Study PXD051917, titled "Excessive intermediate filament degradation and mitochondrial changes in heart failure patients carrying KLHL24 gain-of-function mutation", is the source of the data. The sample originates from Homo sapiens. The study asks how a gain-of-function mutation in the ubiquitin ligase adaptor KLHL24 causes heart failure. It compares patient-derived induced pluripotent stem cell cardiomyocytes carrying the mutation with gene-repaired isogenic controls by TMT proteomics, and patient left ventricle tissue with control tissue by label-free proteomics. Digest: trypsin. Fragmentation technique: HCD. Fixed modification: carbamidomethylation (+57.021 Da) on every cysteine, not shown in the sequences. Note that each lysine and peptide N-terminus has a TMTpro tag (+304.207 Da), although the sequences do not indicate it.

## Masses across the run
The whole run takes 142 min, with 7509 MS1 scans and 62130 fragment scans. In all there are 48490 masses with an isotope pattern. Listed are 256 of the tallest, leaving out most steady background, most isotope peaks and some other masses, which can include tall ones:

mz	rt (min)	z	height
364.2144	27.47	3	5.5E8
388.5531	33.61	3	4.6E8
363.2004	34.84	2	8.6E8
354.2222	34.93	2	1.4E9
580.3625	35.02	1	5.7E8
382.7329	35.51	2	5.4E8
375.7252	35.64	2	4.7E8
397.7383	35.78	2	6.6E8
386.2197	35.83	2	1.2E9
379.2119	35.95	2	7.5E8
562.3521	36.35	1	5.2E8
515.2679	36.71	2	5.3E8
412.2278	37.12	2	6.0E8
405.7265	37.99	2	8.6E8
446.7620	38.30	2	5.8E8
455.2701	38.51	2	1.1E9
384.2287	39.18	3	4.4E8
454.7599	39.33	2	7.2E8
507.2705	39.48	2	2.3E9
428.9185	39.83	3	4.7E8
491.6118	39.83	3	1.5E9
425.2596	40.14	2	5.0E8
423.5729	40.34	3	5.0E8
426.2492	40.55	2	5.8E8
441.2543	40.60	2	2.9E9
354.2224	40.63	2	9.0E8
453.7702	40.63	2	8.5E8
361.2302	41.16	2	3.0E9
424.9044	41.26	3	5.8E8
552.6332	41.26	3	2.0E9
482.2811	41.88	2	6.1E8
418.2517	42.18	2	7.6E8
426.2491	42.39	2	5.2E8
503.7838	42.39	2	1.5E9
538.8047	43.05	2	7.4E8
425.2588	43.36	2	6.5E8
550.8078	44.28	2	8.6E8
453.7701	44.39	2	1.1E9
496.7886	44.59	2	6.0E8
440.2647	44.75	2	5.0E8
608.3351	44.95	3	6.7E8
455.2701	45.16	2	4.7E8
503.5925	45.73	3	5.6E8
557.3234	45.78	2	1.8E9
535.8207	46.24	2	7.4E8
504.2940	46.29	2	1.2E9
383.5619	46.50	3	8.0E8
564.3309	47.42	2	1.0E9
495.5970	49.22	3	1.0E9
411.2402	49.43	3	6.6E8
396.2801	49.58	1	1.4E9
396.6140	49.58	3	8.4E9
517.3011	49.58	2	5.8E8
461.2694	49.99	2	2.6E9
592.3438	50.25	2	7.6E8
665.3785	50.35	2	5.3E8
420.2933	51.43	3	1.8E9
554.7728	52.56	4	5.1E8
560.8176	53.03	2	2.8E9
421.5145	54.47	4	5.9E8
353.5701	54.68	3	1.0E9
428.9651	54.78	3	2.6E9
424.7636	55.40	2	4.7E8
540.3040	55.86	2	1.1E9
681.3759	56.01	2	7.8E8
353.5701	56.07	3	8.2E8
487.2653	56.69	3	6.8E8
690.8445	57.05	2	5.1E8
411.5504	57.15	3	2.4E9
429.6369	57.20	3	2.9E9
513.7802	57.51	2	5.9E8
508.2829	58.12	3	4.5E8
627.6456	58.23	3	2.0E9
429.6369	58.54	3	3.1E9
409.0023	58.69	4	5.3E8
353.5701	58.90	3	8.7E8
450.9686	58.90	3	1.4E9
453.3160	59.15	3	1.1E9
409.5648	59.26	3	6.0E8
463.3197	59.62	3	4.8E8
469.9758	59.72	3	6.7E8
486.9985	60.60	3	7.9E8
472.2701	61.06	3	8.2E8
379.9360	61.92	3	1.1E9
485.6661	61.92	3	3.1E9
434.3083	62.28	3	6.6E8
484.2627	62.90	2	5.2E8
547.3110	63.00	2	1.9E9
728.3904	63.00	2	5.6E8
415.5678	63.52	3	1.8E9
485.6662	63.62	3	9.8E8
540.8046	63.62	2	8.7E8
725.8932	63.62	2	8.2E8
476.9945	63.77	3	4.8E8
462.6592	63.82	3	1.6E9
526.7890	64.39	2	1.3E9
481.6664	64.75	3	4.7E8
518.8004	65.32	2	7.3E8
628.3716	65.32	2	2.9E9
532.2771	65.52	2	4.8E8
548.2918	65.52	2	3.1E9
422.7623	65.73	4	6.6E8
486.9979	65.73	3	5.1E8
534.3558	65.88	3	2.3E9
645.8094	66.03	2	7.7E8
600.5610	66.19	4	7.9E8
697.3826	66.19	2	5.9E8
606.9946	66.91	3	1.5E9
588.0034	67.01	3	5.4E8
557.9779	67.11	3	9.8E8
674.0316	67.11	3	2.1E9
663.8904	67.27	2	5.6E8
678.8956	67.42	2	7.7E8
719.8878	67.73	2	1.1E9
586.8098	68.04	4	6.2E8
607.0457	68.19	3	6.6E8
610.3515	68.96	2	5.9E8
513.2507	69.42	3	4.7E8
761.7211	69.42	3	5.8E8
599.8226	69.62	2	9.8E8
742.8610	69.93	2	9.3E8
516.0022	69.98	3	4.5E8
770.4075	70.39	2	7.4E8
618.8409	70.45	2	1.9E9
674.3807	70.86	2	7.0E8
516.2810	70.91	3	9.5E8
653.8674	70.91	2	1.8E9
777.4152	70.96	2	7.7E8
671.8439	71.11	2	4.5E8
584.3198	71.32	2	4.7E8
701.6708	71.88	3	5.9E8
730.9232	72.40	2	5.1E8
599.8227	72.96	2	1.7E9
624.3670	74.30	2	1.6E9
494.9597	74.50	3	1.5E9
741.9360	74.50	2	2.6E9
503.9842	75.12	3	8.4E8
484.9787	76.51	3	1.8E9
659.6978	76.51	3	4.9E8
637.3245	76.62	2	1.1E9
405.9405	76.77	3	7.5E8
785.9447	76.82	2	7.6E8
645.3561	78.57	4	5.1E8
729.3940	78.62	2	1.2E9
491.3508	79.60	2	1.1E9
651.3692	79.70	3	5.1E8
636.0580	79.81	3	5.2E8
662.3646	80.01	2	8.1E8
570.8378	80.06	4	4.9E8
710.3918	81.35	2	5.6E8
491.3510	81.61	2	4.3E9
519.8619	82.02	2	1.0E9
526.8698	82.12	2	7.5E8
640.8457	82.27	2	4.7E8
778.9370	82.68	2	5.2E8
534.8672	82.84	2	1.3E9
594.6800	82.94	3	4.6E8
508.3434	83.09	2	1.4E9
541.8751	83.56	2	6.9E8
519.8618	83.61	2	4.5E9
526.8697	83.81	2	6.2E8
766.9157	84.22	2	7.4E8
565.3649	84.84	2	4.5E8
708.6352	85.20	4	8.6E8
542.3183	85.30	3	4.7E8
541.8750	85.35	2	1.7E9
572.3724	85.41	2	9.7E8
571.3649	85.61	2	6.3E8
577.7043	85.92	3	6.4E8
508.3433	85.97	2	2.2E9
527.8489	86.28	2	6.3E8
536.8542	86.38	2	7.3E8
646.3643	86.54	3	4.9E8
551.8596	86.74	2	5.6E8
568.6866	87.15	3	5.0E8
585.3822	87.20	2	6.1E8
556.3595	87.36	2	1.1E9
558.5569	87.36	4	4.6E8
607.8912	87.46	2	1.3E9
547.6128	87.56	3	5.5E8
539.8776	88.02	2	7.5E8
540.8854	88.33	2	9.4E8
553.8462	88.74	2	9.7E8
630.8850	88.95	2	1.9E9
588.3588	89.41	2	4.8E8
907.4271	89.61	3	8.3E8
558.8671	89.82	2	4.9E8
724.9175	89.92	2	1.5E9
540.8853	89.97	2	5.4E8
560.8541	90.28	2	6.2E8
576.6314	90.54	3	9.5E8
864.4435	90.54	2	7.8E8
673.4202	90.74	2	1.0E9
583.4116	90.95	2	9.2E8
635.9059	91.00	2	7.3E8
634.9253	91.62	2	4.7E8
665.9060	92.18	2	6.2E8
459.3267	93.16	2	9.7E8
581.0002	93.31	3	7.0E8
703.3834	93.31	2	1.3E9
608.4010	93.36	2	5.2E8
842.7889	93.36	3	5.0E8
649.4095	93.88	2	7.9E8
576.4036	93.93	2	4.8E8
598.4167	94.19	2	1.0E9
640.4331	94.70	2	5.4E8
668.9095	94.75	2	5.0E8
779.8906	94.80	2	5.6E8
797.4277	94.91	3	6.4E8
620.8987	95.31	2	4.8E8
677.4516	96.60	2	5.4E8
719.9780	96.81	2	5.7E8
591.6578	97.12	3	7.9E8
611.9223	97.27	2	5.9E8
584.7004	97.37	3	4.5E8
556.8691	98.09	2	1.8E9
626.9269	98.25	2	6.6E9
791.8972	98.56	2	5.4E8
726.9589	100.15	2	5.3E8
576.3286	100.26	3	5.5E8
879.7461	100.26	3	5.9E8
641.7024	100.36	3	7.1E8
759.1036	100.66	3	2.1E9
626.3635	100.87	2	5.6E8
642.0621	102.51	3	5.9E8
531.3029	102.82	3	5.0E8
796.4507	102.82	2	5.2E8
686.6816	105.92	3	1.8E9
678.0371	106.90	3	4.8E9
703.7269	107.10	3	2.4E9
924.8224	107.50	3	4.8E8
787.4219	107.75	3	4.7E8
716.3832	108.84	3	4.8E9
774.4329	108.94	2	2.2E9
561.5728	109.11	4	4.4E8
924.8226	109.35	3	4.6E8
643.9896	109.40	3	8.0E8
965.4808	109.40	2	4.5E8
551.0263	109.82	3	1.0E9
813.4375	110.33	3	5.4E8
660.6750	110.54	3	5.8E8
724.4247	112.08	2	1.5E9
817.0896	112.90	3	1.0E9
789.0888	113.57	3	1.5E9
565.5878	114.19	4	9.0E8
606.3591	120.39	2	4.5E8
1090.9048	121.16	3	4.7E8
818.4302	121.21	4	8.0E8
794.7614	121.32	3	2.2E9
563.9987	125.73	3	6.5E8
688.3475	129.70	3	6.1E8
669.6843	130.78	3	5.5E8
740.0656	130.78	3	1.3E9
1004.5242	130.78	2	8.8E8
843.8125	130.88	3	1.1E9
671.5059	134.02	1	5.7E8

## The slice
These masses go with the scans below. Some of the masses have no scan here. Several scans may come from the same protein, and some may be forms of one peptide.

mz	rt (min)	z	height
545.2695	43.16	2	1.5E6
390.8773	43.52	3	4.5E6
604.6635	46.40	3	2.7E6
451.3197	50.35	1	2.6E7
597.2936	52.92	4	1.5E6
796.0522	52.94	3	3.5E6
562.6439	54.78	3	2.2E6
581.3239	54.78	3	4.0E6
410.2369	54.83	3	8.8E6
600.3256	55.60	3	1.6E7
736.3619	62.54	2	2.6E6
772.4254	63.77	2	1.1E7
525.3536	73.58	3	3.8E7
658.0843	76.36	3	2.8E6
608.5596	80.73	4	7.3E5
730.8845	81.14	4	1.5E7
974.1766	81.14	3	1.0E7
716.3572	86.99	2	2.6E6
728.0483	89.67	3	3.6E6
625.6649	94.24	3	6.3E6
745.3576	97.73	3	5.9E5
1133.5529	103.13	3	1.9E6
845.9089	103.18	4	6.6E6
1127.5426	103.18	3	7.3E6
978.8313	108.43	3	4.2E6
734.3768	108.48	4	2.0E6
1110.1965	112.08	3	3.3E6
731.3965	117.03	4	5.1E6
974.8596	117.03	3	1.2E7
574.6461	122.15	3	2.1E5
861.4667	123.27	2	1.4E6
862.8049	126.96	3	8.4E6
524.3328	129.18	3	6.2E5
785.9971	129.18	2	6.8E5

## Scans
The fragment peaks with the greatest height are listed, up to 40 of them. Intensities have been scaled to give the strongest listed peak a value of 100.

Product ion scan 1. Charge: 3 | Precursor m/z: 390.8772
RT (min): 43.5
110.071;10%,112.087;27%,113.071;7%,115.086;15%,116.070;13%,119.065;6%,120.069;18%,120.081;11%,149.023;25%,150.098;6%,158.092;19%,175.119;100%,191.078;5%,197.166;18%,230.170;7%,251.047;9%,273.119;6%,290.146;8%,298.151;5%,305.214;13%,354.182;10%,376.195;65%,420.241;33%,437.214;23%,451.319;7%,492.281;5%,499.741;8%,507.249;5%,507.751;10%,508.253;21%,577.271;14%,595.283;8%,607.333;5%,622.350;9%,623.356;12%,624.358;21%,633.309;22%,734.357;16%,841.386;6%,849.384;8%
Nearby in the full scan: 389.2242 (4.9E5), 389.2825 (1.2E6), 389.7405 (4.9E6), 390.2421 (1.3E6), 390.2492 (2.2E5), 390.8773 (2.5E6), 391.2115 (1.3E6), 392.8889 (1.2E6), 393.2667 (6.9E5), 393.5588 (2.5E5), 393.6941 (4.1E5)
Matched peaks:
112.087,imm. R-NH3
120.081,imm. F
158.092,y1-NH3
175.119,y1
273.119,y2-NH3
290.146,y2
305.214,tag ion
376.195,y6++
420.241,b1
437.214,y3
633.309,y5-NH3
734.357,y6-NH3
Proposed peptides:
- DTGRFDR	very strong, 98%
Protein: Chondroitin sulfate synthase 2 (CHPF, Q8IZ52)

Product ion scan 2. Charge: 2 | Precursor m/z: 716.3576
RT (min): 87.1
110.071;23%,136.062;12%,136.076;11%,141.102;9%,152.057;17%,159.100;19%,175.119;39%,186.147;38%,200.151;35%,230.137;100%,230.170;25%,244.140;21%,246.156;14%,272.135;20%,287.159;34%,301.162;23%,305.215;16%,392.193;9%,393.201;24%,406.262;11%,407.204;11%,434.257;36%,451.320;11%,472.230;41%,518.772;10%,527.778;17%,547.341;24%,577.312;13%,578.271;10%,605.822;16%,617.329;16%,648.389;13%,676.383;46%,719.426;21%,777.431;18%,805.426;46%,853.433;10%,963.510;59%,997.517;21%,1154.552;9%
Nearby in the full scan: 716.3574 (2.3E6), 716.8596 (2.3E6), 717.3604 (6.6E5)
Matched peaks:
175.119,y1
305.215,tag ion
547.341,b2
648.389,a3
676.383,b3
777.431,b4
Proposed peptides:
- LEETGEM(ox)FR	moderate, 70%
Protein: Ankyrin repeat domain-containing protein 60 (ANKRD60, Q9BZ19), if the peptide is right

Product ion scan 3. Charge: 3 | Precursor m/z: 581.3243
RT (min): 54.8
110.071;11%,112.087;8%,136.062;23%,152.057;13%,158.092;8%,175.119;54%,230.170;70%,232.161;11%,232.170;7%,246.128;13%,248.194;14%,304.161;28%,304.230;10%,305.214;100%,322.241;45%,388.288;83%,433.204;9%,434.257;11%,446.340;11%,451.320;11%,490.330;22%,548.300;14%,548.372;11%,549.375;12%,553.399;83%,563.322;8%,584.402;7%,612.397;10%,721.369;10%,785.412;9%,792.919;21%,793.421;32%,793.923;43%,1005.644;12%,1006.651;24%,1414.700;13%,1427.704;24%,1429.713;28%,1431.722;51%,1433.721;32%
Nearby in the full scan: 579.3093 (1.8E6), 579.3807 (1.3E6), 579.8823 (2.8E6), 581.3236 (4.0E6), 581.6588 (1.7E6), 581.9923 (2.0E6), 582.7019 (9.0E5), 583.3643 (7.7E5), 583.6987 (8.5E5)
Matched peaks:
112.087,imm. R-NH3
158.092,y1-NH3
175.119,y1
304.161,y2
305.214,tag ion
433.204,y3
434.257,b1
548.300,b2
Proposed peptides:
- ENISKEEER	strong, 90%
Protein: Iron-sulfur clusters transporter ABCB7, mitochondrial (ABCB7, O75027)

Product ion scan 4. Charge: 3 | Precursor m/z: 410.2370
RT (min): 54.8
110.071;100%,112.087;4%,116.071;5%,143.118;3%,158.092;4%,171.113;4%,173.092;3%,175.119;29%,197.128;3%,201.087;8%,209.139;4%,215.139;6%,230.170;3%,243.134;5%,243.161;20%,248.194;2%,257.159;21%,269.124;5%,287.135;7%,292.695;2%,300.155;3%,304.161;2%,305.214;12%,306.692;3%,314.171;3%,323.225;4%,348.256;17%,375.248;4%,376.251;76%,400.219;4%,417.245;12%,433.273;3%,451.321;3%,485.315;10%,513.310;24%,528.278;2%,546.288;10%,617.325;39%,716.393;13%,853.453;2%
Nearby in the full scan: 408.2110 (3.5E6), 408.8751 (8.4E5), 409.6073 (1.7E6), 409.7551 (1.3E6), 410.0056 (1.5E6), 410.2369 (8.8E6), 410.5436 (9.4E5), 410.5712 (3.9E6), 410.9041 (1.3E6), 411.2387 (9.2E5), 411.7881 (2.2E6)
Matched peaks:
110.071,imm. H
112.087,imm. R-NH3
143.118,int. VA-CO
158.092,y1-NH3
171.113,int. VA
173.092,int. AE-CO
175.119,y1
201.087,int. AE
215.139,int. EL-CO
243.134,int. EL
257.159,b2++
287.135,y2-NH3
300.155,int. VAE
304.161,y2
305.214,tag ion
306.692,b3++
314.171,int. AEL
348.256,a1
376.251,b1
400.219,y3-NH3
417.245,y3
485.315,a2
513.310,b2
528.278,y4-H2O
546.288,y4
617.325,y5
716.393,y6
853.453,y7
Proposed peptides:
- AHVAELER	very strong, 99%
Protein: Chondroitin sulfate synthase 2 (CHPF, Q8IZ52)

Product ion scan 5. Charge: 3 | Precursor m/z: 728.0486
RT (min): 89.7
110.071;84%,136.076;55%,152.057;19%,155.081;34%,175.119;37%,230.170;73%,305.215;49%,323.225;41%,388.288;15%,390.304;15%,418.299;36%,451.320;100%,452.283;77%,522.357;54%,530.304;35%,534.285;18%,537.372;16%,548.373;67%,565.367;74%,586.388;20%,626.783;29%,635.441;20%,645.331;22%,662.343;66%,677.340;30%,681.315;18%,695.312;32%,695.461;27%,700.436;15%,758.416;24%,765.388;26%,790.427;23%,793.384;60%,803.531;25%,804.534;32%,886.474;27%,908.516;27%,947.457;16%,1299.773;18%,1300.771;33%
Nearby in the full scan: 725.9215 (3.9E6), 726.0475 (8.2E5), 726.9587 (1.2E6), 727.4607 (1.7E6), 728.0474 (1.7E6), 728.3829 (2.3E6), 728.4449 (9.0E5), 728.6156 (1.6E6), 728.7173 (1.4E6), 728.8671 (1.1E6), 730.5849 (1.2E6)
Matched peaks:
305.215,tag ion
451.320,y1
522.357,y2
534.285,b3
635.441,y3
662.343,b5
765.388,a6
793.384,b6
947.457,b8
Proposed peptides:
- GGDAGMPGIEENDLAK	strong, 90%
Protein: Protein GOLM2 (GOLM2, Q6P4E1)

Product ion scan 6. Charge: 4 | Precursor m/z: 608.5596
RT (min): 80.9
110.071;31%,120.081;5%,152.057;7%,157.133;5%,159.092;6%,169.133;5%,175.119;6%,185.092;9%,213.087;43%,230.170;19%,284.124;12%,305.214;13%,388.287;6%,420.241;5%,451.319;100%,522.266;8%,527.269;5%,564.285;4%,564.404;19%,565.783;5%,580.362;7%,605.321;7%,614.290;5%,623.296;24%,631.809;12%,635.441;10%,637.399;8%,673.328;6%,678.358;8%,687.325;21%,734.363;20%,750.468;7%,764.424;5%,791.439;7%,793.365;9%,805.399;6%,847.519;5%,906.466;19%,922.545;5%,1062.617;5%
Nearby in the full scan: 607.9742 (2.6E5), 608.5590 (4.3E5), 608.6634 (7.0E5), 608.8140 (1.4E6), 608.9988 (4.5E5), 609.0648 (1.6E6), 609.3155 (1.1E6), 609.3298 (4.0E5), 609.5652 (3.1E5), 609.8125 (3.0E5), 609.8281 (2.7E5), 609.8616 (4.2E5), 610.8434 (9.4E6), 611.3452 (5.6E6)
Matched peaks:
110.071,imm. H
120.081,imm. F
175.119,y1
305.214,tag ion
527.269,y5
564.285,b7++
Proposed peptides:
- QLEDHEAFETSSLIGHSAR	weak, 60%
Protein: F-box/WD repeat-containing protein 2 (FBXW2, Q9UKT8), if the peptide is right

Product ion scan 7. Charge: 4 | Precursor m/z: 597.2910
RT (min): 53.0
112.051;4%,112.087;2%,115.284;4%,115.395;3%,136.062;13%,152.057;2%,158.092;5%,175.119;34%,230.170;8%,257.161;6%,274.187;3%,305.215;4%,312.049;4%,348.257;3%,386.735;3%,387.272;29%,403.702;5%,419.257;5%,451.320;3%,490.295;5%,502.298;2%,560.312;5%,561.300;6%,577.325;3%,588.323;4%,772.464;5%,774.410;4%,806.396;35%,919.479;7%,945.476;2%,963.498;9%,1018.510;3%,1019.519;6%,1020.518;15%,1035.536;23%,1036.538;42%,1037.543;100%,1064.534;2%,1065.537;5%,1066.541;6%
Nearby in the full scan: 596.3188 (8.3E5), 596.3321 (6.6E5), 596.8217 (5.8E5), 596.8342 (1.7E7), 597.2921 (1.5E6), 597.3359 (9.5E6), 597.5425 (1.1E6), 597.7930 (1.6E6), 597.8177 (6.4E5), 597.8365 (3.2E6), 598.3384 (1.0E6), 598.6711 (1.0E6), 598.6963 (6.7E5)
Matched peaks:
305.215,tag ion
386.735,y4++
451.320,y1
772.464,y4
Proposed peptides:
- STSSETDCNDNVPSHK	weak, 60%
Protein: GRB2-associated-binding protein 1 (GAB1, Q13480), if the peptide is right
Probably co-isolated: NASNDIVR/2 at m/z 596.83, with y1 175.119, y2 274.187, y3 387.272, b2 490.295, y4 502.298, b3 577.325, y7 774.410, b5 806.396, b6 919.479

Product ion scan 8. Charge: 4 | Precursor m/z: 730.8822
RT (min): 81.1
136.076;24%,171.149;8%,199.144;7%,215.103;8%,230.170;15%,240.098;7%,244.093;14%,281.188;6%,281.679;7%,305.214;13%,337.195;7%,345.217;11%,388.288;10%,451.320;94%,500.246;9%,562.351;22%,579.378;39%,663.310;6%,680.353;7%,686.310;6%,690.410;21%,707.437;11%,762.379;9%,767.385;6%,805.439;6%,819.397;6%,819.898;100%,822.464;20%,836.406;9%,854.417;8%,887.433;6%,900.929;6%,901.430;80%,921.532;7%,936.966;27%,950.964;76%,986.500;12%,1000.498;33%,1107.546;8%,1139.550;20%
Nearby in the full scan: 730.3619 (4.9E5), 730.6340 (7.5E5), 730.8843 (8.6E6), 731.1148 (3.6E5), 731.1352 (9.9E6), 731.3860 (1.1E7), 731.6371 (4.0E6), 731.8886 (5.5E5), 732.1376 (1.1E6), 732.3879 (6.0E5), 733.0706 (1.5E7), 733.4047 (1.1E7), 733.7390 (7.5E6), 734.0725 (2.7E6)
Matched peaks:
136.076,imm. Y
171.149,int. VV-CO
199.144,int. VV
215.103,int. VD
244.093,int. DQ
281.679,y2-NH3++
305.214,tag ion
451.320,y1
500.246,int. DERV
562.351,y2-NH3
579.378,y2
680.353,b5
690.410,y3-NH3
707.437,y3
762.379,b13++
767.385,b6
805.439,y4-NH3
819.898,b14++
822.464,y4
836.406,b7-H2O
854.417,b7
901.430,b15++
921.532,y5
950.964,b16++
1000.498,b17++
1107.546,b19++
1139.550,b10
Proposed peptides:
- SSGSGSSVADERVDYVVVDQQK	very strong, 99%
Protein: GRB2-associated-binding protein 1 (GAB1, Q13480)

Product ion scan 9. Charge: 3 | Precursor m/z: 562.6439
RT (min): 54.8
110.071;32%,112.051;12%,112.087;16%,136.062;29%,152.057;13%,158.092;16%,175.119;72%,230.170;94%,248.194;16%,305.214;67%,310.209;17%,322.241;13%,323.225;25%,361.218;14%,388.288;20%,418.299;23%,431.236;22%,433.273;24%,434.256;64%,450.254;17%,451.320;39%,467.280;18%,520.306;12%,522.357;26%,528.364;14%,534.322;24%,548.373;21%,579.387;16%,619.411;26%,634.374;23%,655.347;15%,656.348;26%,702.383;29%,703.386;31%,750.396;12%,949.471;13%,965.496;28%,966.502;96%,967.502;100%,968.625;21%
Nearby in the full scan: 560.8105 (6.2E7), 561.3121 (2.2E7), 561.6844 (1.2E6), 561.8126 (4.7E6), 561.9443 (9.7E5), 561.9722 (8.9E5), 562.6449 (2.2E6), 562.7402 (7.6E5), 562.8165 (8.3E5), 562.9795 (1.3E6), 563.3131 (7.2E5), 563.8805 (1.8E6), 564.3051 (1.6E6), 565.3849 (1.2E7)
Matched peaks:
305.214,tag ion
310.209,y3++
433.273,b1
451.320,y1
520.306,b2
522.357,y2
619.411,y3
750.396,b4
Proposed peptides:
- QSTESETPAK	strong, 90%
Protein: GRB2-associated-binding protein 1 (GAB1, Q13480)

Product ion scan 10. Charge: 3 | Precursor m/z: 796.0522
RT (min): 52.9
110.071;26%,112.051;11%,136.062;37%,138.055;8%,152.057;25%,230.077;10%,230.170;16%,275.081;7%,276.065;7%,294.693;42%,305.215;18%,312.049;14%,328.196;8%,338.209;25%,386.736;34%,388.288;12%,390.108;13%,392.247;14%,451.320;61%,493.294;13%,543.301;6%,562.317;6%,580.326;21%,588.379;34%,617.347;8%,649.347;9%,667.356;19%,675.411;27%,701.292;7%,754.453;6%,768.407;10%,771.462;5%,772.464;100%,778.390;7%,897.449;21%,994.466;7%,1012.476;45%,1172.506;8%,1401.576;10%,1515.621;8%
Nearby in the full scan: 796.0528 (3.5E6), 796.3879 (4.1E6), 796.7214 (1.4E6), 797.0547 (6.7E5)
Matched peaks:
110.071,imm. H
230.077,int. ND
275.081,int. CN
276.065,int. DC
294.693,y2++
305.215,tag ion
338.209,y3++
386.736,y4++
390.108,int. DCN
392.247,b1
451.320,y1
493.294,b2
562.317,b3-H2O
580.326,b3
588.379,y2
649.347,b4-H2O
667.356,b4
675.411,y3
754.453,y4-H2O
772.464,y4
778.390,b5-H2O
897.449,b6
994.466,b7-H2O
1012.476,b7
1172.506,b8
1401.576,b10
1515.621,b11
Proposed peptides:
- STSSETDCNDNVPSHK	very strong, 99%
Protein: GRB2-associated-binding protein 1 (GAB1, Q13480)

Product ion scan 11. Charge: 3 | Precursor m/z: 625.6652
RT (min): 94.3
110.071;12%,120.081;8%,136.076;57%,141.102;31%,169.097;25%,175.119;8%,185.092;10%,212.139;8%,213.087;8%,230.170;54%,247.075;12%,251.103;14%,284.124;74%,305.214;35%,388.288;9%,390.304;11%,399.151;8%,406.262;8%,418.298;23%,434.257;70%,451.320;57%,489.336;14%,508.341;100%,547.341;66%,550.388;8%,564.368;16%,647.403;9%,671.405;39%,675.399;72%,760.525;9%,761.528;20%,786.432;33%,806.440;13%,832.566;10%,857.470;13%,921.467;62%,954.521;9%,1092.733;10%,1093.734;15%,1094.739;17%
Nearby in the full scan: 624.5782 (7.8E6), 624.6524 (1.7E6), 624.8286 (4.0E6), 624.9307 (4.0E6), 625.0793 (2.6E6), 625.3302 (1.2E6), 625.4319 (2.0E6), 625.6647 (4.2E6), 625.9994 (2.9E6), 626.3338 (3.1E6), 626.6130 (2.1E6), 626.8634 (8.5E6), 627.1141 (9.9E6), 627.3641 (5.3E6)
Matched peaks:
136.076,imm. Y
141.102,int. PA-CO
169.097,int. PA
185.092,int. DP-CO
213.087,int. DP
247.075,int. MD
284.124,int. DPA
305.214,tag ion
399.151,int. DPAD
406.262,a1
434.257,b1
451.320,y1
508.341,y2
547.341,b2
647.403,a3
671.405,y3
675.399,b3
786.432,y4
806.440,b4
857.470,y5
921.467,b5
954.521,y6
Proposed peptides:
- ELQMDPADYGK	very strong, 99%
Protein: Protein GOLM2 (GOLM2, Q6P4E1)

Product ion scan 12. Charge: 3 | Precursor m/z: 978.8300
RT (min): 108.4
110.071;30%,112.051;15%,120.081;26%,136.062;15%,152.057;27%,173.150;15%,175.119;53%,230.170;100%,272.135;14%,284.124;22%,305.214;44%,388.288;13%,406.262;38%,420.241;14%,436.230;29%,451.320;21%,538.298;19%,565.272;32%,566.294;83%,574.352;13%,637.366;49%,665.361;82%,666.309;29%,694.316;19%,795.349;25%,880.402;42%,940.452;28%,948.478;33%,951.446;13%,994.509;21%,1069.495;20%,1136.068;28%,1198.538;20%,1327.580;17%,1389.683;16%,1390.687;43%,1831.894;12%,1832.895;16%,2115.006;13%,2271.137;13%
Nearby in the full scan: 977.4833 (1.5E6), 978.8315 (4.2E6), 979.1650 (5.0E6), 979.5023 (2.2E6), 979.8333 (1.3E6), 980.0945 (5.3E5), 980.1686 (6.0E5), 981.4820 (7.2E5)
Matched peaks:
120.081,imm. F
175.119,y1
272.135,y2-NH3
284.124,int. PAD
305.214,tag ion
406.262,b1
436.230,y3
538.298,a2
565.272,y4
566.294,b2
637.366,a3
665.361,b3
694.316,y5
940.452,y7
948.478,b6
1069.495,y8
1198.538,y9
1327.580,y10
Proposed peptides:
- TCVPADINKEEEFVEEFNR	very strong, 99%
Protein: E3 ubiquitin-protein ligase XIAP (XIAP, P98170)

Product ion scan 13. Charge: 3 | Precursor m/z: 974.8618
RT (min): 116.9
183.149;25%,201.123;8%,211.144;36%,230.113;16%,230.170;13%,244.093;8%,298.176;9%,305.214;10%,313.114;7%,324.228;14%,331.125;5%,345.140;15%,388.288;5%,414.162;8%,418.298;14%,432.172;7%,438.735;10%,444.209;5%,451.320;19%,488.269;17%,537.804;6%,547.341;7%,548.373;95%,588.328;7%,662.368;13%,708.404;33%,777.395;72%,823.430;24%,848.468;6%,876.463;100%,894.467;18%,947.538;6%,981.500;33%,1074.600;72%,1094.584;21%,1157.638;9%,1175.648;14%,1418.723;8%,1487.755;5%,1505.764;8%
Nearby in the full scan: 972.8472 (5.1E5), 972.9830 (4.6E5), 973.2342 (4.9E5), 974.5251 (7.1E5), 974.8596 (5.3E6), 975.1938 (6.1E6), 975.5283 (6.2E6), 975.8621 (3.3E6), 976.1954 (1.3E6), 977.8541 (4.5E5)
Matched peaks:
183.149,int. PL-CO
201.123,int. VT
211.144,int. PL
230.113,int. TQ
244.093,int. QD
298.176,int. SPL
305.214,tag ion
313.114,int. QDS-H2O
324.228,int. PLI
331.125,int. QDS
345.140,int. TQD
418.298,b1
432.172,int. TQDS
438.735,y5-H2O++
444.209,int. VTQD
451.320,y1
547.341,b2
548.373,y2
662.368,b3
708.404,y3
777.395,b4
823.430,y4
848.468,a5
876.463,b5
894.467,y5
981.500,y6
1074.600,b7
1094.584,y7
1157.638,b8-H2O
1175.648,b8
1418.723,b10
1487.755,b11-H2O
1505.764,b11
Proposed peptides:
- IEDDVVVTQDSPLILSADCPK	very strong, 99%
Protein: Xaa-Pro aminopeptidase 3 (XPNPEP3, Q9NQH7)

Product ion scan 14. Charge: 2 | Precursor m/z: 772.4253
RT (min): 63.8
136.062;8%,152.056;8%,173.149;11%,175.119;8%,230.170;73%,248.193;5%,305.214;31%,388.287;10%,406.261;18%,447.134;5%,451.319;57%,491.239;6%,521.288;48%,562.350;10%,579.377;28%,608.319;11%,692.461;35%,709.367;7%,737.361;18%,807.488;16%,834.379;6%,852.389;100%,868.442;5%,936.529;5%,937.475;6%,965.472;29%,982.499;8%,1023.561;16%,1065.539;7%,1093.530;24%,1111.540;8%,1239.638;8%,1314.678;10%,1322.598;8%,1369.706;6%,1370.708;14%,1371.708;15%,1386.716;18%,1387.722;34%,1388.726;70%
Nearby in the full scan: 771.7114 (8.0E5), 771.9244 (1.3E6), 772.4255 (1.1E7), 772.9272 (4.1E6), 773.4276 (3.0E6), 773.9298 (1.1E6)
Matched peaks:
305.214,tag ion
406.261,b1
447.134,int. DSED
451.319,y1
521.288,b2
562.350,y2-NH3
579.377,y2
608.319,b3
692.461,y3
709.367,a4
737.361,b4
807.488,y4
834.379,b5-H2O
852.389,b5
936.529,y5
937.475,a6
965.472,b6
1023.561,y6
1065.539,a7
1093.530,b7
Proposed peptides:
- TDSEDLQK	very strong, 99%
Protein: Prolyl endopeptidase-like (PREPL, Q4J6C6)

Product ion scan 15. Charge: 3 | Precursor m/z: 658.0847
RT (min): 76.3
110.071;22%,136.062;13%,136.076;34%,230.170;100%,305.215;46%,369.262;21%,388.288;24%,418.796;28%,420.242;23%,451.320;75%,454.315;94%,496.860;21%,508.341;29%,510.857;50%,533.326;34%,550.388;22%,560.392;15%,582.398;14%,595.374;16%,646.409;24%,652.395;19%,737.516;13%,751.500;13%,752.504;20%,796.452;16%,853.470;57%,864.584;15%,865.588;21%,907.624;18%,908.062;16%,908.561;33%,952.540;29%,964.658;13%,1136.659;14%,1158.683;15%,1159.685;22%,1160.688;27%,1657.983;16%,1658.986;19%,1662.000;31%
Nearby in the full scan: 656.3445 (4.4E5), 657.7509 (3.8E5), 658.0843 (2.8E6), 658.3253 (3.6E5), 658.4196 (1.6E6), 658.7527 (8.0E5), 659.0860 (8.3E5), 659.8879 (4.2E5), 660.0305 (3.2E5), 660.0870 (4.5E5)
Matched peaks:
305.215,tag ion
369.262,b1++
418.796,b2++
451.320,y1
454.315,b3++
508.341,y2
510.857,b4++
560.392,b5++
595.374,y3
652.395,y4
737.516,b1
796.452,y6
853.470,y7
907.624,b3
952.540,y8
1136.659,y10
Proposed peptides:
- KVAIVGGSGSGK	very strong, 99%
Protein: Iron-sulfur clusters transporter ABCB7, mitochondrial (ABCB7, O75027)

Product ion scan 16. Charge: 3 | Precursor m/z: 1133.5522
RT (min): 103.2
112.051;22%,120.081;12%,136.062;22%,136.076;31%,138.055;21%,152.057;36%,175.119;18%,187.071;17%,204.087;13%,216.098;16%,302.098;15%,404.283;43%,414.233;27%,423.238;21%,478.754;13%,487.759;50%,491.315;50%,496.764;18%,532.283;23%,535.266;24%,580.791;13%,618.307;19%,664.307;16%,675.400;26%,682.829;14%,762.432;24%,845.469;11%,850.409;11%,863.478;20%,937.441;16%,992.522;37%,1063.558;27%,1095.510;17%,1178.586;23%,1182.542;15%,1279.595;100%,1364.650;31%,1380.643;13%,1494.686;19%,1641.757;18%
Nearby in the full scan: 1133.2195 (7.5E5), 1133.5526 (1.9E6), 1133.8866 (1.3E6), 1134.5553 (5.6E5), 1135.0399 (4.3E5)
Matched peaks:
120.081,imm. F
136.076,imm. Y
175.119,y1
187.071,int. AD
216.098,int. NT
302.098,int. DGE
404.283,b1
491.315,b2
535.266,y4
664.307,y5
675.400,b4
762.432,b5
845.469,b6-H2O
850.409,y7
863.478,b6
937.441,y8
992.522,b7
1063.558,b8
1095.510,y10
1178.586,b9
1182.542,y11
1364.650,b11
Proposed peptides:
- VSPSSTEADGELYVFNTP(ox)SGTSSVETQMR via the M+2 peak	strong, 90%
Protein: GRB2-associated-binding protein 1 (GAB1, Q13480)

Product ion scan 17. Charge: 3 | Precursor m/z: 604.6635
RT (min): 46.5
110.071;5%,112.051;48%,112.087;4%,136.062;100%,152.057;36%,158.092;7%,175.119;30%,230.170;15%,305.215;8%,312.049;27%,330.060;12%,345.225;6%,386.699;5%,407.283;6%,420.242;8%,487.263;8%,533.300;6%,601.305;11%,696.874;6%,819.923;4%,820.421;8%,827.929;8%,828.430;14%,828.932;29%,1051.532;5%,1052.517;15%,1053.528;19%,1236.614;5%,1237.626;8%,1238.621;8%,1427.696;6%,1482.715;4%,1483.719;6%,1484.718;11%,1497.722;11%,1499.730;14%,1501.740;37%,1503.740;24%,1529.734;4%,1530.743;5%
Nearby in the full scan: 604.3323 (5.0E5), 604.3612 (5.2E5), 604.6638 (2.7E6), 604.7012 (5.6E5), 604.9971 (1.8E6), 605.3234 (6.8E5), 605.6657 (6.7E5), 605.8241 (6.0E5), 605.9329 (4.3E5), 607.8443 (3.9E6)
Matched peaks:
112.087,imm. R-NH3
158.092,y1-NH3
175.119,y1
305.215,tag ion
420.242,b1
487.263,y5
601.305,y6
696.874,y10++
Proposed peptides:
- DTEKENGPSAR	strong, 90%
Protein: Muskelin (MKLN1, Q9UL63)

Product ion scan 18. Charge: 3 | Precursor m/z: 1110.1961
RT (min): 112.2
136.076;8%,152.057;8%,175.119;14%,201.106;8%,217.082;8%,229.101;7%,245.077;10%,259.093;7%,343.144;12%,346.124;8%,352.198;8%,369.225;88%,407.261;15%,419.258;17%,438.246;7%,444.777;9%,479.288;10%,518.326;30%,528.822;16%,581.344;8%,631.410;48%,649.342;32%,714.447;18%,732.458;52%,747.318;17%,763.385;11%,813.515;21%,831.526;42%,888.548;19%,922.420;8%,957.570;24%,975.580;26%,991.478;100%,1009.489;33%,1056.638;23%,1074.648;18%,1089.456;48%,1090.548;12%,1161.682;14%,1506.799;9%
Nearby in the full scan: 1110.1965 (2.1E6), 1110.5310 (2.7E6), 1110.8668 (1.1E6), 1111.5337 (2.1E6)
Matched peaks:
136.076,imm. Y
175.119,y1
201.106,int. PM-CO
217.082,int. SE
229.101,int. PM
245.077,int. DE
259.093,int. EE
343.144,int. PMN
346.124,int. SEE
352.198,y3-NH3
369.225,y3
419.258,b1
438.246,y4-H3PO4
518.326,b2
631.410,b3
649.342,y6-H3PO4
714.447,b4-H2O
732.458,b4
747.318,y6
763.385,y7-H3PO4
813.515,b5-H2O
831.526,b5
888.548,b6
957.570,b7-H2O
975.580,b7
991.478,y9-H3PO4
1056.638,b8-H2O
1074.648,b8
1089.456,y9
1090.548,y10-H3PO4
1161.682,b9
1506.799,b12
Proposed peptides:
- NVLTVGSVSSEELDENYVPMNPNS(ph)PPR	very strong, 99%
Protein: GRB2-associated-binding protein 1 (GAB1, Q13480)

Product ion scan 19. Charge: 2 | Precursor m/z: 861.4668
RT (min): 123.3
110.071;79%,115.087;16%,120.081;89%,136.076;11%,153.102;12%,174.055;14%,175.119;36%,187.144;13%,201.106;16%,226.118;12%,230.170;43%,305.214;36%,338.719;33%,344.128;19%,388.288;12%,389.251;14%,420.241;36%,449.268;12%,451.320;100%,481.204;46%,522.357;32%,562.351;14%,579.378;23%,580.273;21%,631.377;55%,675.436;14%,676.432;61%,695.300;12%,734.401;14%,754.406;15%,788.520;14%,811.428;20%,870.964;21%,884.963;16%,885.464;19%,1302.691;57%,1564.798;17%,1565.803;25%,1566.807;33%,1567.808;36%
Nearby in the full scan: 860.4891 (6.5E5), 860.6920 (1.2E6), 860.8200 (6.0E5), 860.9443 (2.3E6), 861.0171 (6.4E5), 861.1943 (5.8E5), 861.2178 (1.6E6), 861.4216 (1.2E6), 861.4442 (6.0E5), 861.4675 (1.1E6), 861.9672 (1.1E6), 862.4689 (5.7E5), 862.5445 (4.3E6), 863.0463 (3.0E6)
Matched peaks:
175.119,y1
305.214,tag ion
389.251,y3
420.241,b1
631.377,y5
734.401,b4
1302.691,y11
Proposed peptides:
- N(deam)SNILEDLETLR	moderate, 65%
Protein: Coatomer subunit delta (ARCN1, P48444), if the peptide is right

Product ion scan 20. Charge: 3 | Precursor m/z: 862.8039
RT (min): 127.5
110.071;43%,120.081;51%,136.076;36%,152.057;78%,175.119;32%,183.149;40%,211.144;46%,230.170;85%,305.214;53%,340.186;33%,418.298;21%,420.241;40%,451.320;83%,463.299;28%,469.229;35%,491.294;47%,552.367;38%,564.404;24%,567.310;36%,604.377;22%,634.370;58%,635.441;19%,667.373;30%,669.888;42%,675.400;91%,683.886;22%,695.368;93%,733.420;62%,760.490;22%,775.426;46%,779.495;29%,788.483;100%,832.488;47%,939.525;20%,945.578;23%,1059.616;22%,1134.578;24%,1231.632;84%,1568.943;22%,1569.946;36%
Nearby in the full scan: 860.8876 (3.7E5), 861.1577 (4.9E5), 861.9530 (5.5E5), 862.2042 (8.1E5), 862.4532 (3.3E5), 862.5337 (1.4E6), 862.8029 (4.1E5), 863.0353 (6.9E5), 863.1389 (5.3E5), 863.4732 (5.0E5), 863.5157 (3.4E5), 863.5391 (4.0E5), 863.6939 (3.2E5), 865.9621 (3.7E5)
Matched peaks:
136.076,imm. Y
175.119,y1
305.214,tag ion
340.186,int. PLE
469.229,int. PLEE
675.400,b4
760.490,a5
788.483,b5
1134.578,y9
1231.632,y10
Proposed peptides:
- AELGIPLEEVPPEEINYLTR	strong, 90%
Protein: Isopentenyl-diphosphate Delta-isomerase 1 (IDI1, Q13907)
Probably co-isolated: WLEVINITK/2 at m/z 862.53, with y1 451.320, y2 552.367, b2 604.377, b3 733.420, y4 779.495, b4 832.488, b5 945.578, b6 1059.616

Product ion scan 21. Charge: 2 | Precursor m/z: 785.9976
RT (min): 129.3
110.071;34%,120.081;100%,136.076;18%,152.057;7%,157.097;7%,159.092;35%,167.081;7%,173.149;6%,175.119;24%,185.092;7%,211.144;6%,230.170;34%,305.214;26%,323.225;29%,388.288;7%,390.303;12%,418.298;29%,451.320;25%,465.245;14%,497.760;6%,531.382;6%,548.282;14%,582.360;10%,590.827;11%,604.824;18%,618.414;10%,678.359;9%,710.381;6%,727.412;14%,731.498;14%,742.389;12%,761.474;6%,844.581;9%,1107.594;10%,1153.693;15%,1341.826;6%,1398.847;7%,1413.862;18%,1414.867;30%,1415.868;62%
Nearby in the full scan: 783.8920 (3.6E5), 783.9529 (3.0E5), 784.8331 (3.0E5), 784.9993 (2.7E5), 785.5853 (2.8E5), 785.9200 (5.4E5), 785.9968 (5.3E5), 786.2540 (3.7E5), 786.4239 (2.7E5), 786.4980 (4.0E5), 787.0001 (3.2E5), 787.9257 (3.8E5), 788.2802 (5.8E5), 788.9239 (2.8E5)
Matched peaks:
175.119,y1
305.214,tag ion
390.303,a1
418.298,b1
618.414,b3
710.381,y7-NH3
727.412,y7
731.498,b4
844.581,b5
1153.693,y11
Proposed peptides:
- LTVLLPLAAAER	strong, 90%
Protein: Chondroitin sulfate synthase 2 (CHPF, Q8IZ52)

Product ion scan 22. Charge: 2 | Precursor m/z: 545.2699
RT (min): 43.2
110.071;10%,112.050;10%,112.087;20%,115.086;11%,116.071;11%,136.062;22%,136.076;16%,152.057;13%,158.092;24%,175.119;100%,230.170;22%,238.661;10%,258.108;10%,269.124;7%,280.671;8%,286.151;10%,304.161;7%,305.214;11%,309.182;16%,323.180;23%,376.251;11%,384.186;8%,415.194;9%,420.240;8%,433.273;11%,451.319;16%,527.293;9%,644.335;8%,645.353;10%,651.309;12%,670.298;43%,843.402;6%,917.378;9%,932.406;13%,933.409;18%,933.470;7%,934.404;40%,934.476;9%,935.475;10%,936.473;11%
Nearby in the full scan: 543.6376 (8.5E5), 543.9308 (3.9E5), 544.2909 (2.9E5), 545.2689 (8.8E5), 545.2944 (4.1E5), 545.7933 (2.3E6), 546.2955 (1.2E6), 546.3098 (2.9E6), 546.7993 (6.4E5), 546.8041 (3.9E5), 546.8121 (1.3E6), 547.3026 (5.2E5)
Matched peaks: no ion series assigned
Proposed peptides: unknown

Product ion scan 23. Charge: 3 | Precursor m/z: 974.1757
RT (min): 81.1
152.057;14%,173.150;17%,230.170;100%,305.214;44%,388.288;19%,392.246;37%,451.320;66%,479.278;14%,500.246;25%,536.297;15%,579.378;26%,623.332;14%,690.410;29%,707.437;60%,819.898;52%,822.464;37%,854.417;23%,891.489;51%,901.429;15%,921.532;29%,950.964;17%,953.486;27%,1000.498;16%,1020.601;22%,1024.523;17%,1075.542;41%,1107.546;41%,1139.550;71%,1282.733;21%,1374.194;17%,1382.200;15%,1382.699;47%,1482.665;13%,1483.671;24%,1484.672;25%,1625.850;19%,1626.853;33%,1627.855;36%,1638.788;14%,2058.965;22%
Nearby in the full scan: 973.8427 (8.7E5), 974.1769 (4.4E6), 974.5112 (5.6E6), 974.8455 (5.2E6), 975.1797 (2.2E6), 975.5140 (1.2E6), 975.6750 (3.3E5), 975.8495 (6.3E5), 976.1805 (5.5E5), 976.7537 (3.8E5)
Same neutral mass as scan 8, in a different charge state and at about the same time. Shared peaks include that scan's b16++, b17++, b19++, y1, y2, y3, y4 and y5.
Matched peaks:
305.214,tag ion
392.246,b1
451.320,y1
479.278,b2
500.246,int. DERV
536.297,b3
579.378,y2
623.332,b4
690.410,y3-NH3
707.437,y3
819.898,b14++
822.464,y4
854.417,b7
891.489,y12++
901.429,b15++
921.532,y5
950.964,b16++
953.486,b8
1000.498,b17++
1020.601,y6
1024.523,b9
1107.546,b19++
1139.550,b10
1282.733,y8
1638.788,b14
Proposed peptides:
- SSGSGSSVADERVDYVVVDQQK	very strong, 99%
Protein: GRB2-associated-binding protein 1 (GAB1, Q13480)

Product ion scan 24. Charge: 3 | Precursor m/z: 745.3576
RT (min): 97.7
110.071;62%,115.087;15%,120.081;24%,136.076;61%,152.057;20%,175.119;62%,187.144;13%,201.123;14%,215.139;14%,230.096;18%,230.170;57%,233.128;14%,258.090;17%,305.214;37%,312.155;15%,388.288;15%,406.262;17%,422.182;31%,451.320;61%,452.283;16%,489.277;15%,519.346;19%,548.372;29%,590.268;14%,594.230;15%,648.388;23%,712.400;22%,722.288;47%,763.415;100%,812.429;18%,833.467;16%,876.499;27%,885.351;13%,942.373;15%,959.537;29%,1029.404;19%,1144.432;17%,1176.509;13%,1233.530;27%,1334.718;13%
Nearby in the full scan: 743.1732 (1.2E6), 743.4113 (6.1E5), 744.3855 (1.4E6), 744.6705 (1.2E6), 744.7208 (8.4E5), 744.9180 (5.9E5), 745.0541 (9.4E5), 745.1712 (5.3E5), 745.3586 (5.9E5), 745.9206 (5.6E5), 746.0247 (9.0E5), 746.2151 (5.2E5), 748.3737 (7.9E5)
Matched peaks:
136.076,imm. Y
175.119,y1
187.144,int. LT-CO
215.139,int. LT
305.214,tag ion
406.262,b1
422.182,y3
519.346,b2
594.230,y5
648.388,b3
722.288,y7
763.415,b4
876.499,b5
885.351,y8
942.373,y9
959.537,b6-H2O
1029.404,y10
1144.432,y11
Proposed peptides:
- TLEDLTLDSGYGAGDSCR	very strong, 99%
Protein: Ankyrin repeat and BTB/POZ domain-containing protein 2 (ABTB2, Q8N961)

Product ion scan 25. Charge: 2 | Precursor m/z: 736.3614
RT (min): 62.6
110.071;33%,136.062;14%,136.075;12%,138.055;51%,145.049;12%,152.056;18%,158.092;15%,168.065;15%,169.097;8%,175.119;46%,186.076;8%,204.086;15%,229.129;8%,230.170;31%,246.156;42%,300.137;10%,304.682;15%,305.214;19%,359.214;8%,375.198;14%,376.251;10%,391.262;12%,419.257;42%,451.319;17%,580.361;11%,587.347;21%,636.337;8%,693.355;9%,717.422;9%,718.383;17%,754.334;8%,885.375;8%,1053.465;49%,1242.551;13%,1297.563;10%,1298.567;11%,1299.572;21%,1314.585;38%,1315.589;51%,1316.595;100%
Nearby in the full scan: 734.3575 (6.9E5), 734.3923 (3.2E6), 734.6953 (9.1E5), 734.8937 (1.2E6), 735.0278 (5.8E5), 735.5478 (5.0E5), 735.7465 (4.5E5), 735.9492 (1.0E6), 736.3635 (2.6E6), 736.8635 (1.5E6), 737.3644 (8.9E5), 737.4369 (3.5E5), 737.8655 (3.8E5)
Matched peaks:
136.075,imm. Y
158.092,y1-NH3
175.119,y1
229.129,y2-NH3
246.156,y2
300.137,int. PAM
305.214,tag ion
375.198,y3
391.262,a1
419.257,b1
587.347,b3
718.383,b4
754.334,y6
885.375,y7
1053.465,y9
Proposed peptides:
- NPAMYSEEAR	very strong, 99%
Protein: E3 ubiquitin-protein ligase XIAP (XIAP, P98170)

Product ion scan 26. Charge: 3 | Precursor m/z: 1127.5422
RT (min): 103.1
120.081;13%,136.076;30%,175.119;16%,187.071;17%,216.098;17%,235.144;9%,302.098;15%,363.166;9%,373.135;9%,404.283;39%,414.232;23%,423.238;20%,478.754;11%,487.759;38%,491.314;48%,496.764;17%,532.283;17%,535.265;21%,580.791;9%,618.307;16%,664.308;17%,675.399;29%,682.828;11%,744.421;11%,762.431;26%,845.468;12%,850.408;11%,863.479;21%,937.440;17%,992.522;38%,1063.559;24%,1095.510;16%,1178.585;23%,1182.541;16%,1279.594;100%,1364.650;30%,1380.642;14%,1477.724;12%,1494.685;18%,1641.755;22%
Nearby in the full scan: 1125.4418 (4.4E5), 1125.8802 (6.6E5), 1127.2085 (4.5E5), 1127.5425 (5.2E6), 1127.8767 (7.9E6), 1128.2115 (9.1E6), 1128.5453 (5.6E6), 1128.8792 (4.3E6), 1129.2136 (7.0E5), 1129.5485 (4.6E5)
Matched peaks:
120.081,imm. F
136.076,imm. Y
175.119,y1
187.071,int. AD
216.098,int. NT
302.098,int. DGE
363.166,int. FNT
373.135,int. EADG
404.283,b1
491.314,b2
535.265,y4
664.308,y5
675.399,b4
744.421,b5-H2O
762.431,b5
845.468,b6-H2O
850.408,y7
863.479,b6
937.440,y8
992.522,b7
1063.559,b8
1095.510,y10
1178.585,b9
1182.541,y11
1279.594,y12
1364.650,b11
1380.642,y13
1477.724,b12
1494.685,y14
1641.755,y15
Proposed peptides:
- VSPSSTEADGELYVFNTPSGTSSVETQMR	very strong, 99%
Protein: GRB2-associated-binding protein 1 (GAB1, Q13480)

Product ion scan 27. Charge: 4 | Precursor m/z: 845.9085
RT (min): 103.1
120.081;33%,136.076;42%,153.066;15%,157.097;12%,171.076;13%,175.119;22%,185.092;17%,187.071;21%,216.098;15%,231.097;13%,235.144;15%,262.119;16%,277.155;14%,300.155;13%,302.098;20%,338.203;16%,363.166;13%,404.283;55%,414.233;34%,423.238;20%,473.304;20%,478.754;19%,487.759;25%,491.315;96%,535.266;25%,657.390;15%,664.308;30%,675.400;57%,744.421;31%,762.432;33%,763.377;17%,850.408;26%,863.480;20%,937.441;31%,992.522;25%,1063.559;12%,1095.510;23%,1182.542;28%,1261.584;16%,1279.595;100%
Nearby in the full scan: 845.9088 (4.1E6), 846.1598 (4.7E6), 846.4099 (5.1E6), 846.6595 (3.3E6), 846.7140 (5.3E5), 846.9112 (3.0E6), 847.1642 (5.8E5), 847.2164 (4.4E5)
The same neutral mass as scan 26, in a different charge state and at about the same time. Recurring here: that scan's y1, y4, y5, y7, y8, y10, y11 and y12.
Matched peaks:
120.081,imm. F
136.076,imm. Y
157.097,int. SP-CO
175.119,y1
185.092,int. SP
187.071,int. AD
216.098,int. NT
231.097,int. TE
262.119,int. FN
277.155,int. LY
300.155,int. GEL
302.098,int. DGE
363.166,int. FNT
404.283,b1
473.304,b2-H2O
491.315,b2
535.266,y4
657.390,b4-H2O
664.308,y5
675.400,b4
744.421,b5-H2O
762.432,b5
763.377,y6
850.408,y7
863.480,b6
937.441,y8
992.522,b7
1063.559,b8
1095.510,y10
1182.542,y11
1261.584,y12-H2O
1279.595,y12
Proposed peptides:
- VSPSSTEADGELYVFNTPSGTSSVETQMR	very strong, 99%
Protein: GRB2-associated-binding protein 1 (GAB1, Q13480)

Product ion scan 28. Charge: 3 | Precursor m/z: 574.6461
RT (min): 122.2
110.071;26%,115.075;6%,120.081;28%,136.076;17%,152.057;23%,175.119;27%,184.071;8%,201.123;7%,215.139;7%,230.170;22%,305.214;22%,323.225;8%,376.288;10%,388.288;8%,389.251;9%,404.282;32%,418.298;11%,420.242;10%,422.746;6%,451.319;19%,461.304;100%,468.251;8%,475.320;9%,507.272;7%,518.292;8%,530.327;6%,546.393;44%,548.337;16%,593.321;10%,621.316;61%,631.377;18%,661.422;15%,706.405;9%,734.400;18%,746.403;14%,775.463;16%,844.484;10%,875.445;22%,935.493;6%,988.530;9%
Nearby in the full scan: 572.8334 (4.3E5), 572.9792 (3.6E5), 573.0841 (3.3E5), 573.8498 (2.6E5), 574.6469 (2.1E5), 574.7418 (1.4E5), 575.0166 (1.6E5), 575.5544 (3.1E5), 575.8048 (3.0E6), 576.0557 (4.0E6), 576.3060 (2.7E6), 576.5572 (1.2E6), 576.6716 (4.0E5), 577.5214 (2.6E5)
Matched peaks:
175.119,y1
305.214,tag ion
389.251,y3
420.242,b1
507.272,b2
518.292,y4
593.321,a3
621.316,b3
631.377,y5
706.405,a4
734.400,b4
746.403,y6
875.445,y7
988.530,y8
Proposed peptides:
- N(deam)SNILEDLETLR	very strong, 99%
Protein: Coatomer subunit delta (ARCN1, P48444)

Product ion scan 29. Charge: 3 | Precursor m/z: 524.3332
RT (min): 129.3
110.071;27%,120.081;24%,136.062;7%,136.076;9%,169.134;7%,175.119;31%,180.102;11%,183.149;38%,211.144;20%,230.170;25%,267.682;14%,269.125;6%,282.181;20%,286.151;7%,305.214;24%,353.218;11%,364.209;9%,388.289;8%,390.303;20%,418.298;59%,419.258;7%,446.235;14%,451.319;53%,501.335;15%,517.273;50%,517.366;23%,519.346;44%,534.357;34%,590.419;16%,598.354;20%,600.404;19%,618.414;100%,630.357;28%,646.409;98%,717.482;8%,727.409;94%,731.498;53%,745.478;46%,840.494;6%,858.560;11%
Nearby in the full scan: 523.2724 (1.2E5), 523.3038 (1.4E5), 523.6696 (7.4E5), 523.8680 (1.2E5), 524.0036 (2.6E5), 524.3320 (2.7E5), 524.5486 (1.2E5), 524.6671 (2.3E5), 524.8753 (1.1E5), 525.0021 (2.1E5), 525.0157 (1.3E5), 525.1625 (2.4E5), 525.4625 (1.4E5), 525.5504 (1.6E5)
The same neutral mass as scan 21, at another charge and at about the same time. Shared peaks include that scan's b1, b3, b4, y1 and y7.
Matched peaks:
175.119,y1
183.149,int. LP-CO
211.144,int. LP
282.181,int. PLA
286.151,y2-H2O
305.214,tag ion
353.218,int. PLAA
364.209,y7++
390.303,a1
418.298,b1
446.235,y4
501.335,b2-H2O
517.273,y5
519.346,b2
590.419,a3
600.404,b3-H2O
618.414,b3
630.357,y6
727.409,y7
731.498,b4
840.494,y8
Proposed peptides:
- LTVLLPLAAAER	very strong, 99%
Protein: Chondroitin sulfate synthase 2 (CHPF, Q8IZ52)

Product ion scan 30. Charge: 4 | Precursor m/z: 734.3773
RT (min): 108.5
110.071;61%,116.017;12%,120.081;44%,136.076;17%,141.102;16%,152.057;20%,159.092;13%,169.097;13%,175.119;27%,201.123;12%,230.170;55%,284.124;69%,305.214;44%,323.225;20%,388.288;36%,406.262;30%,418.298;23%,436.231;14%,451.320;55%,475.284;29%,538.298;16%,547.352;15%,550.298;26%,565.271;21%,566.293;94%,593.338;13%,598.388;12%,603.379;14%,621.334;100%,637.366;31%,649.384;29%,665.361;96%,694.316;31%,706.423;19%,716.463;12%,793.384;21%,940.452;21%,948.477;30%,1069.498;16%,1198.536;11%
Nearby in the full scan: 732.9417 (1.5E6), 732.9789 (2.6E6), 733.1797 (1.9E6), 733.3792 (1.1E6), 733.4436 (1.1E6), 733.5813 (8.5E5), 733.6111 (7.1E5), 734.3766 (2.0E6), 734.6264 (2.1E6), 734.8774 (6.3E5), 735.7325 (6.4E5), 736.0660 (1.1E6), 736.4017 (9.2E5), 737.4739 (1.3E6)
The same neutral mass as scan 12, in a different charge state and at about the same time. The peaks in common include scan 12's b6, y1, y3, y4, y5, y7, y8 and y9.
Matched peaks:
120.081,imm. F
141.102,int. PA-CO
169.097,int. PA
175.119,y1
284.124,int. PAD
305.214,tag ion
406.262,b1
436.231,y3
538.298,a2
547.352,int. NK
565.271,y4
566.293,b2
637.366,a3
665.361,b3
694.316,y5
793.384,y6
940.452,y7
948.477,b6
1069.498,y8
1198.536,y9
Proposed peptides:
- TCVPADINKEEEFVEEFNR	very strong, 99%
Protein: E3 ubiquitin-protein ligase XIAP (XIAP, P98170)

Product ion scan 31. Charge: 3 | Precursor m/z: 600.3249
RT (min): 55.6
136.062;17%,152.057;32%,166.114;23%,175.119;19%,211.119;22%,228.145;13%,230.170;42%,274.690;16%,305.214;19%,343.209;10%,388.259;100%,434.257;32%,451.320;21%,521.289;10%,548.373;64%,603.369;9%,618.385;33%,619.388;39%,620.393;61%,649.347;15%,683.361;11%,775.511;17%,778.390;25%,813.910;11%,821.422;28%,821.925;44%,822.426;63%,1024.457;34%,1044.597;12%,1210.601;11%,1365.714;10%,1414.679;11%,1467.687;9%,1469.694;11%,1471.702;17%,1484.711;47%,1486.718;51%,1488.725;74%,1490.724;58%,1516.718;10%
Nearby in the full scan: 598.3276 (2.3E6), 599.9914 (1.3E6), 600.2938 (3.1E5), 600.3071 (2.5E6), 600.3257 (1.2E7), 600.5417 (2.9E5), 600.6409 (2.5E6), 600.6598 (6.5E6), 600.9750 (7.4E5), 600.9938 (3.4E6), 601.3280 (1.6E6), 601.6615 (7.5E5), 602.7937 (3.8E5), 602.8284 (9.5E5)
Matched peaks:
274.690,y2++
305.214,tag ion
388.259,y4++
434.257,b1
451.320,y1
521.289,b2
548.373,y2
649.347,b3
683.361,y9++
775.511,y4
778.390,b4
1024.457,b6
1365.714,y9
Proposed peptides:
- ESQEMDARPK	very strong, 99%
Protein: Adaptin ear-binding coat-associated protein 1 (NECAP1, Q8NC96)

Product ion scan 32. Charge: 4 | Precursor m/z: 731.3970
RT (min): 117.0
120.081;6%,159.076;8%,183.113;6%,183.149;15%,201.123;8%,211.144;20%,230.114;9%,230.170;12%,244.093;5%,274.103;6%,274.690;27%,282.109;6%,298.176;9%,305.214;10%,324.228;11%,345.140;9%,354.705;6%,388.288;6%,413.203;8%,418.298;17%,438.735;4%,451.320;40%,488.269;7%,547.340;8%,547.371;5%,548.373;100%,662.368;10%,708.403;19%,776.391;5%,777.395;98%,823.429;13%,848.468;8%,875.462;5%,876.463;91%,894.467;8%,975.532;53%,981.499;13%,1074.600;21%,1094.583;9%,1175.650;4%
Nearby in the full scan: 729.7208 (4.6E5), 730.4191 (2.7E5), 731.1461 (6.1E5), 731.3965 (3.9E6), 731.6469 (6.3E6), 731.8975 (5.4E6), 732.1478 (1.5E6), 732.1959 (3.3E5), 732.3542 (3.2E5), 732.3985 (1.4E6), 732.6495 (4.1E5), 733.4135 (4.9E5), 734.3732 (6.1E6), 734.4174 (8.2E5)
Same neutral mass as scan 13, in a different charge state and at about the same time. Shared peaks include scan 13's b8, y1, y2, y3, y4, y5, y6 and y7.
Matched peaks:
159.076,int. SA
183.113,int. VT-H2O
183.149,int. PL-CO
201.123,int. VT
211.144,int. PL
230.114,int. TQ
244.093,int. QD
274.103,int. SAD
274.690,y2++
298.176,int. SPL
305.214,tag ion
324.228,int. PLI
345.140,int. TQD
354.705,y3++
413.203,int. DSPL
418.298,b1
438.735,y5-H2O++
451.320,y1
547.340,b2
548.373,y2
662.368,b3
708.403,y3
777.395,b4
823.429,y4
848.468,a5
876.463,b5
894.467,y5
975.532,b6
981.499,y6
1074.600,b7
1094.583,y7
1175.650,b8
Proposed peptides:
- IEDDVVVTQDSPLILSADCPK	very strong, 99%
Protein: Xaa-Pro aminopeptidase 3 (XPNPEP3, Q9NQH7)

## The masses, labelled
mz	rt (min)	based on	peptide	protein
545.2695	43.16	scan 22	no label	-
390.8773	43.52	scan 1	DTGRFDR	CHPF
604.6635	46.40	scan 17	DTEKENGPSAR	MKLN1
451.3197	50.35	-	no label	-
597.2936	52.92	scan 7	STSSETDCNDNVPSHK (uncertain)	GAB1, if the peptide is right
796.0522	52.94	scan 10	STSSETDCNDNVPSHK	GAB1
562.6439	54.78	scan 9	QSTESETPAK	GAB1
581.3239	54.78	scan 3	ENISKEEER	ABCB7
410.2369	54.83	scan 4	AHVAELER	CHPF
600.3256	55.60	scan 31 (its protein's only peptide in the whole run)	ESQEMDARPK	NECAP1 (rests on one peptide)
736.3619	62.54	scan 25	NPAMYSEEAR	XIAP
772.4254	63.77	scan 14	TDSEDLQK	PREPL
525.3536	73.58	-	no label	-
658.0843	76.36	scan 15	KVAIVGGSGSGK	ABCB7
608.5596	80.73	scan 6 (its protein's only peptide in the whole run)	QLEDHEAFETSSLIGHSAR (uncertain)	FBXW2, if the peptide is right (rests on one peptide)
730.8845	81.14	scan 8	SSGSGSSVADERVDYVVVDQQK	GAB1
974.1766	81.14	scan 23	SSGSGSSVADERVDYVVVDQQK	GAB1
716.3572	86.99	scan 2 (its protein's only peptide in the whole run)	LEETGEM(ox)FR (uncertain)	ANKRD60, if the peptide is right (rests on one peptide)
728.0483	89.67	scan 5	GGDAGMPGIEENDLAK	GOLM2
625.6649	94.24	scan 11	ELQMDPADYGK	GOLM2
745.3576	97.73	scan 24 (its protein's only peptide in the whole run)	TLEDLTLDSGYGAGDSCR	ABTB2 (rests on one peptide)
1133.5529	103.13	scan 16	VSPSSTEADGELYVFNTP(ox)SGTSSVETQMR via the M+2 peak	GAB1
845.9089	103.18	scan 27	VSPSSTEADGELYVFNTPSGTSSVETQMR	GAB1
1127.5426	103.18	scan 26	VSPSSTEADGELYVFNTPSGTSSVETQMR	GAB1
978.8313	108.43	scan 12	TCVPADINKEEEFVEEFNR	XIAP
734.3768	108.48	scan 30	TCVPADINKEEEFVEEFNR	XIAP
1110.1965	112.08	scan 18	NVLTVGSVSSEELDENYVPMNPNS(ph)PPR	GAB1
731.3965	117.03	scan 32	IEDDVVVTQDSPLILSADCPK	XPNPEP3
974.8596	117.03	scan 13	IEDDVVVTQDSPLILSADCPK	XPNPEP3
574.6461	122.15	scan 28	N(deam)SNILEDLETLR	ARCN1
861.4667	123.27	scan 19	N(deam)SNILEDLETLR (uncertain)	ARCN1, if the peptide is right
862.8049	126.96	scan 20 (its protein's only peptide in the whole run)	AELGIPLEEVPPEEINYLTR	IDI1 (rests on one peptide)
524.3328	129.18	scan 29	LTVLLPLAAAER	CHPF
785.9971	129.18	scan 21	LTVLLPLAAAER	CHPF

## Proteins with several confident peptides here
- Scans 1, 4, 21 and 29: 3 peptides of Chondroitin sulfate synthase 2 (CHPF, Q8IZ52). These scans cover residues 508-519, 568-575 and 665-671 of its 775 residues.
- Scans 3 and 15: 2 peptides of Iron-sulfur clusters transporter ABCB7, mitochondrial (ABCB7, O75027). These scans cover residues 500-511 and 725-733 of its 752 residues.
- Scans 5 and 11: 2 peptides of Protein GOLM2 (GOLM2, Q6P4E1). These scans cover residues 246-261 and 419-429 of its 436 residues.
- Scans 8, 9, 10, 16, 18, 23, 26 and 27: 5 peptides of GRB2-associated-binding protein 1 (GAB1, Q13480). These scans cover residues 206-221, 273-301, 431-457, 645-666 and 682-691 of its 694 residues. Scan 7 may belong here too.
- Scans 12, 25 and 30: 2 peptides of E3 ubiquitin-protein ligase XIAP (XIAP, P98170). These scans cover residues 11-29 and 157-166 of its 497 residues.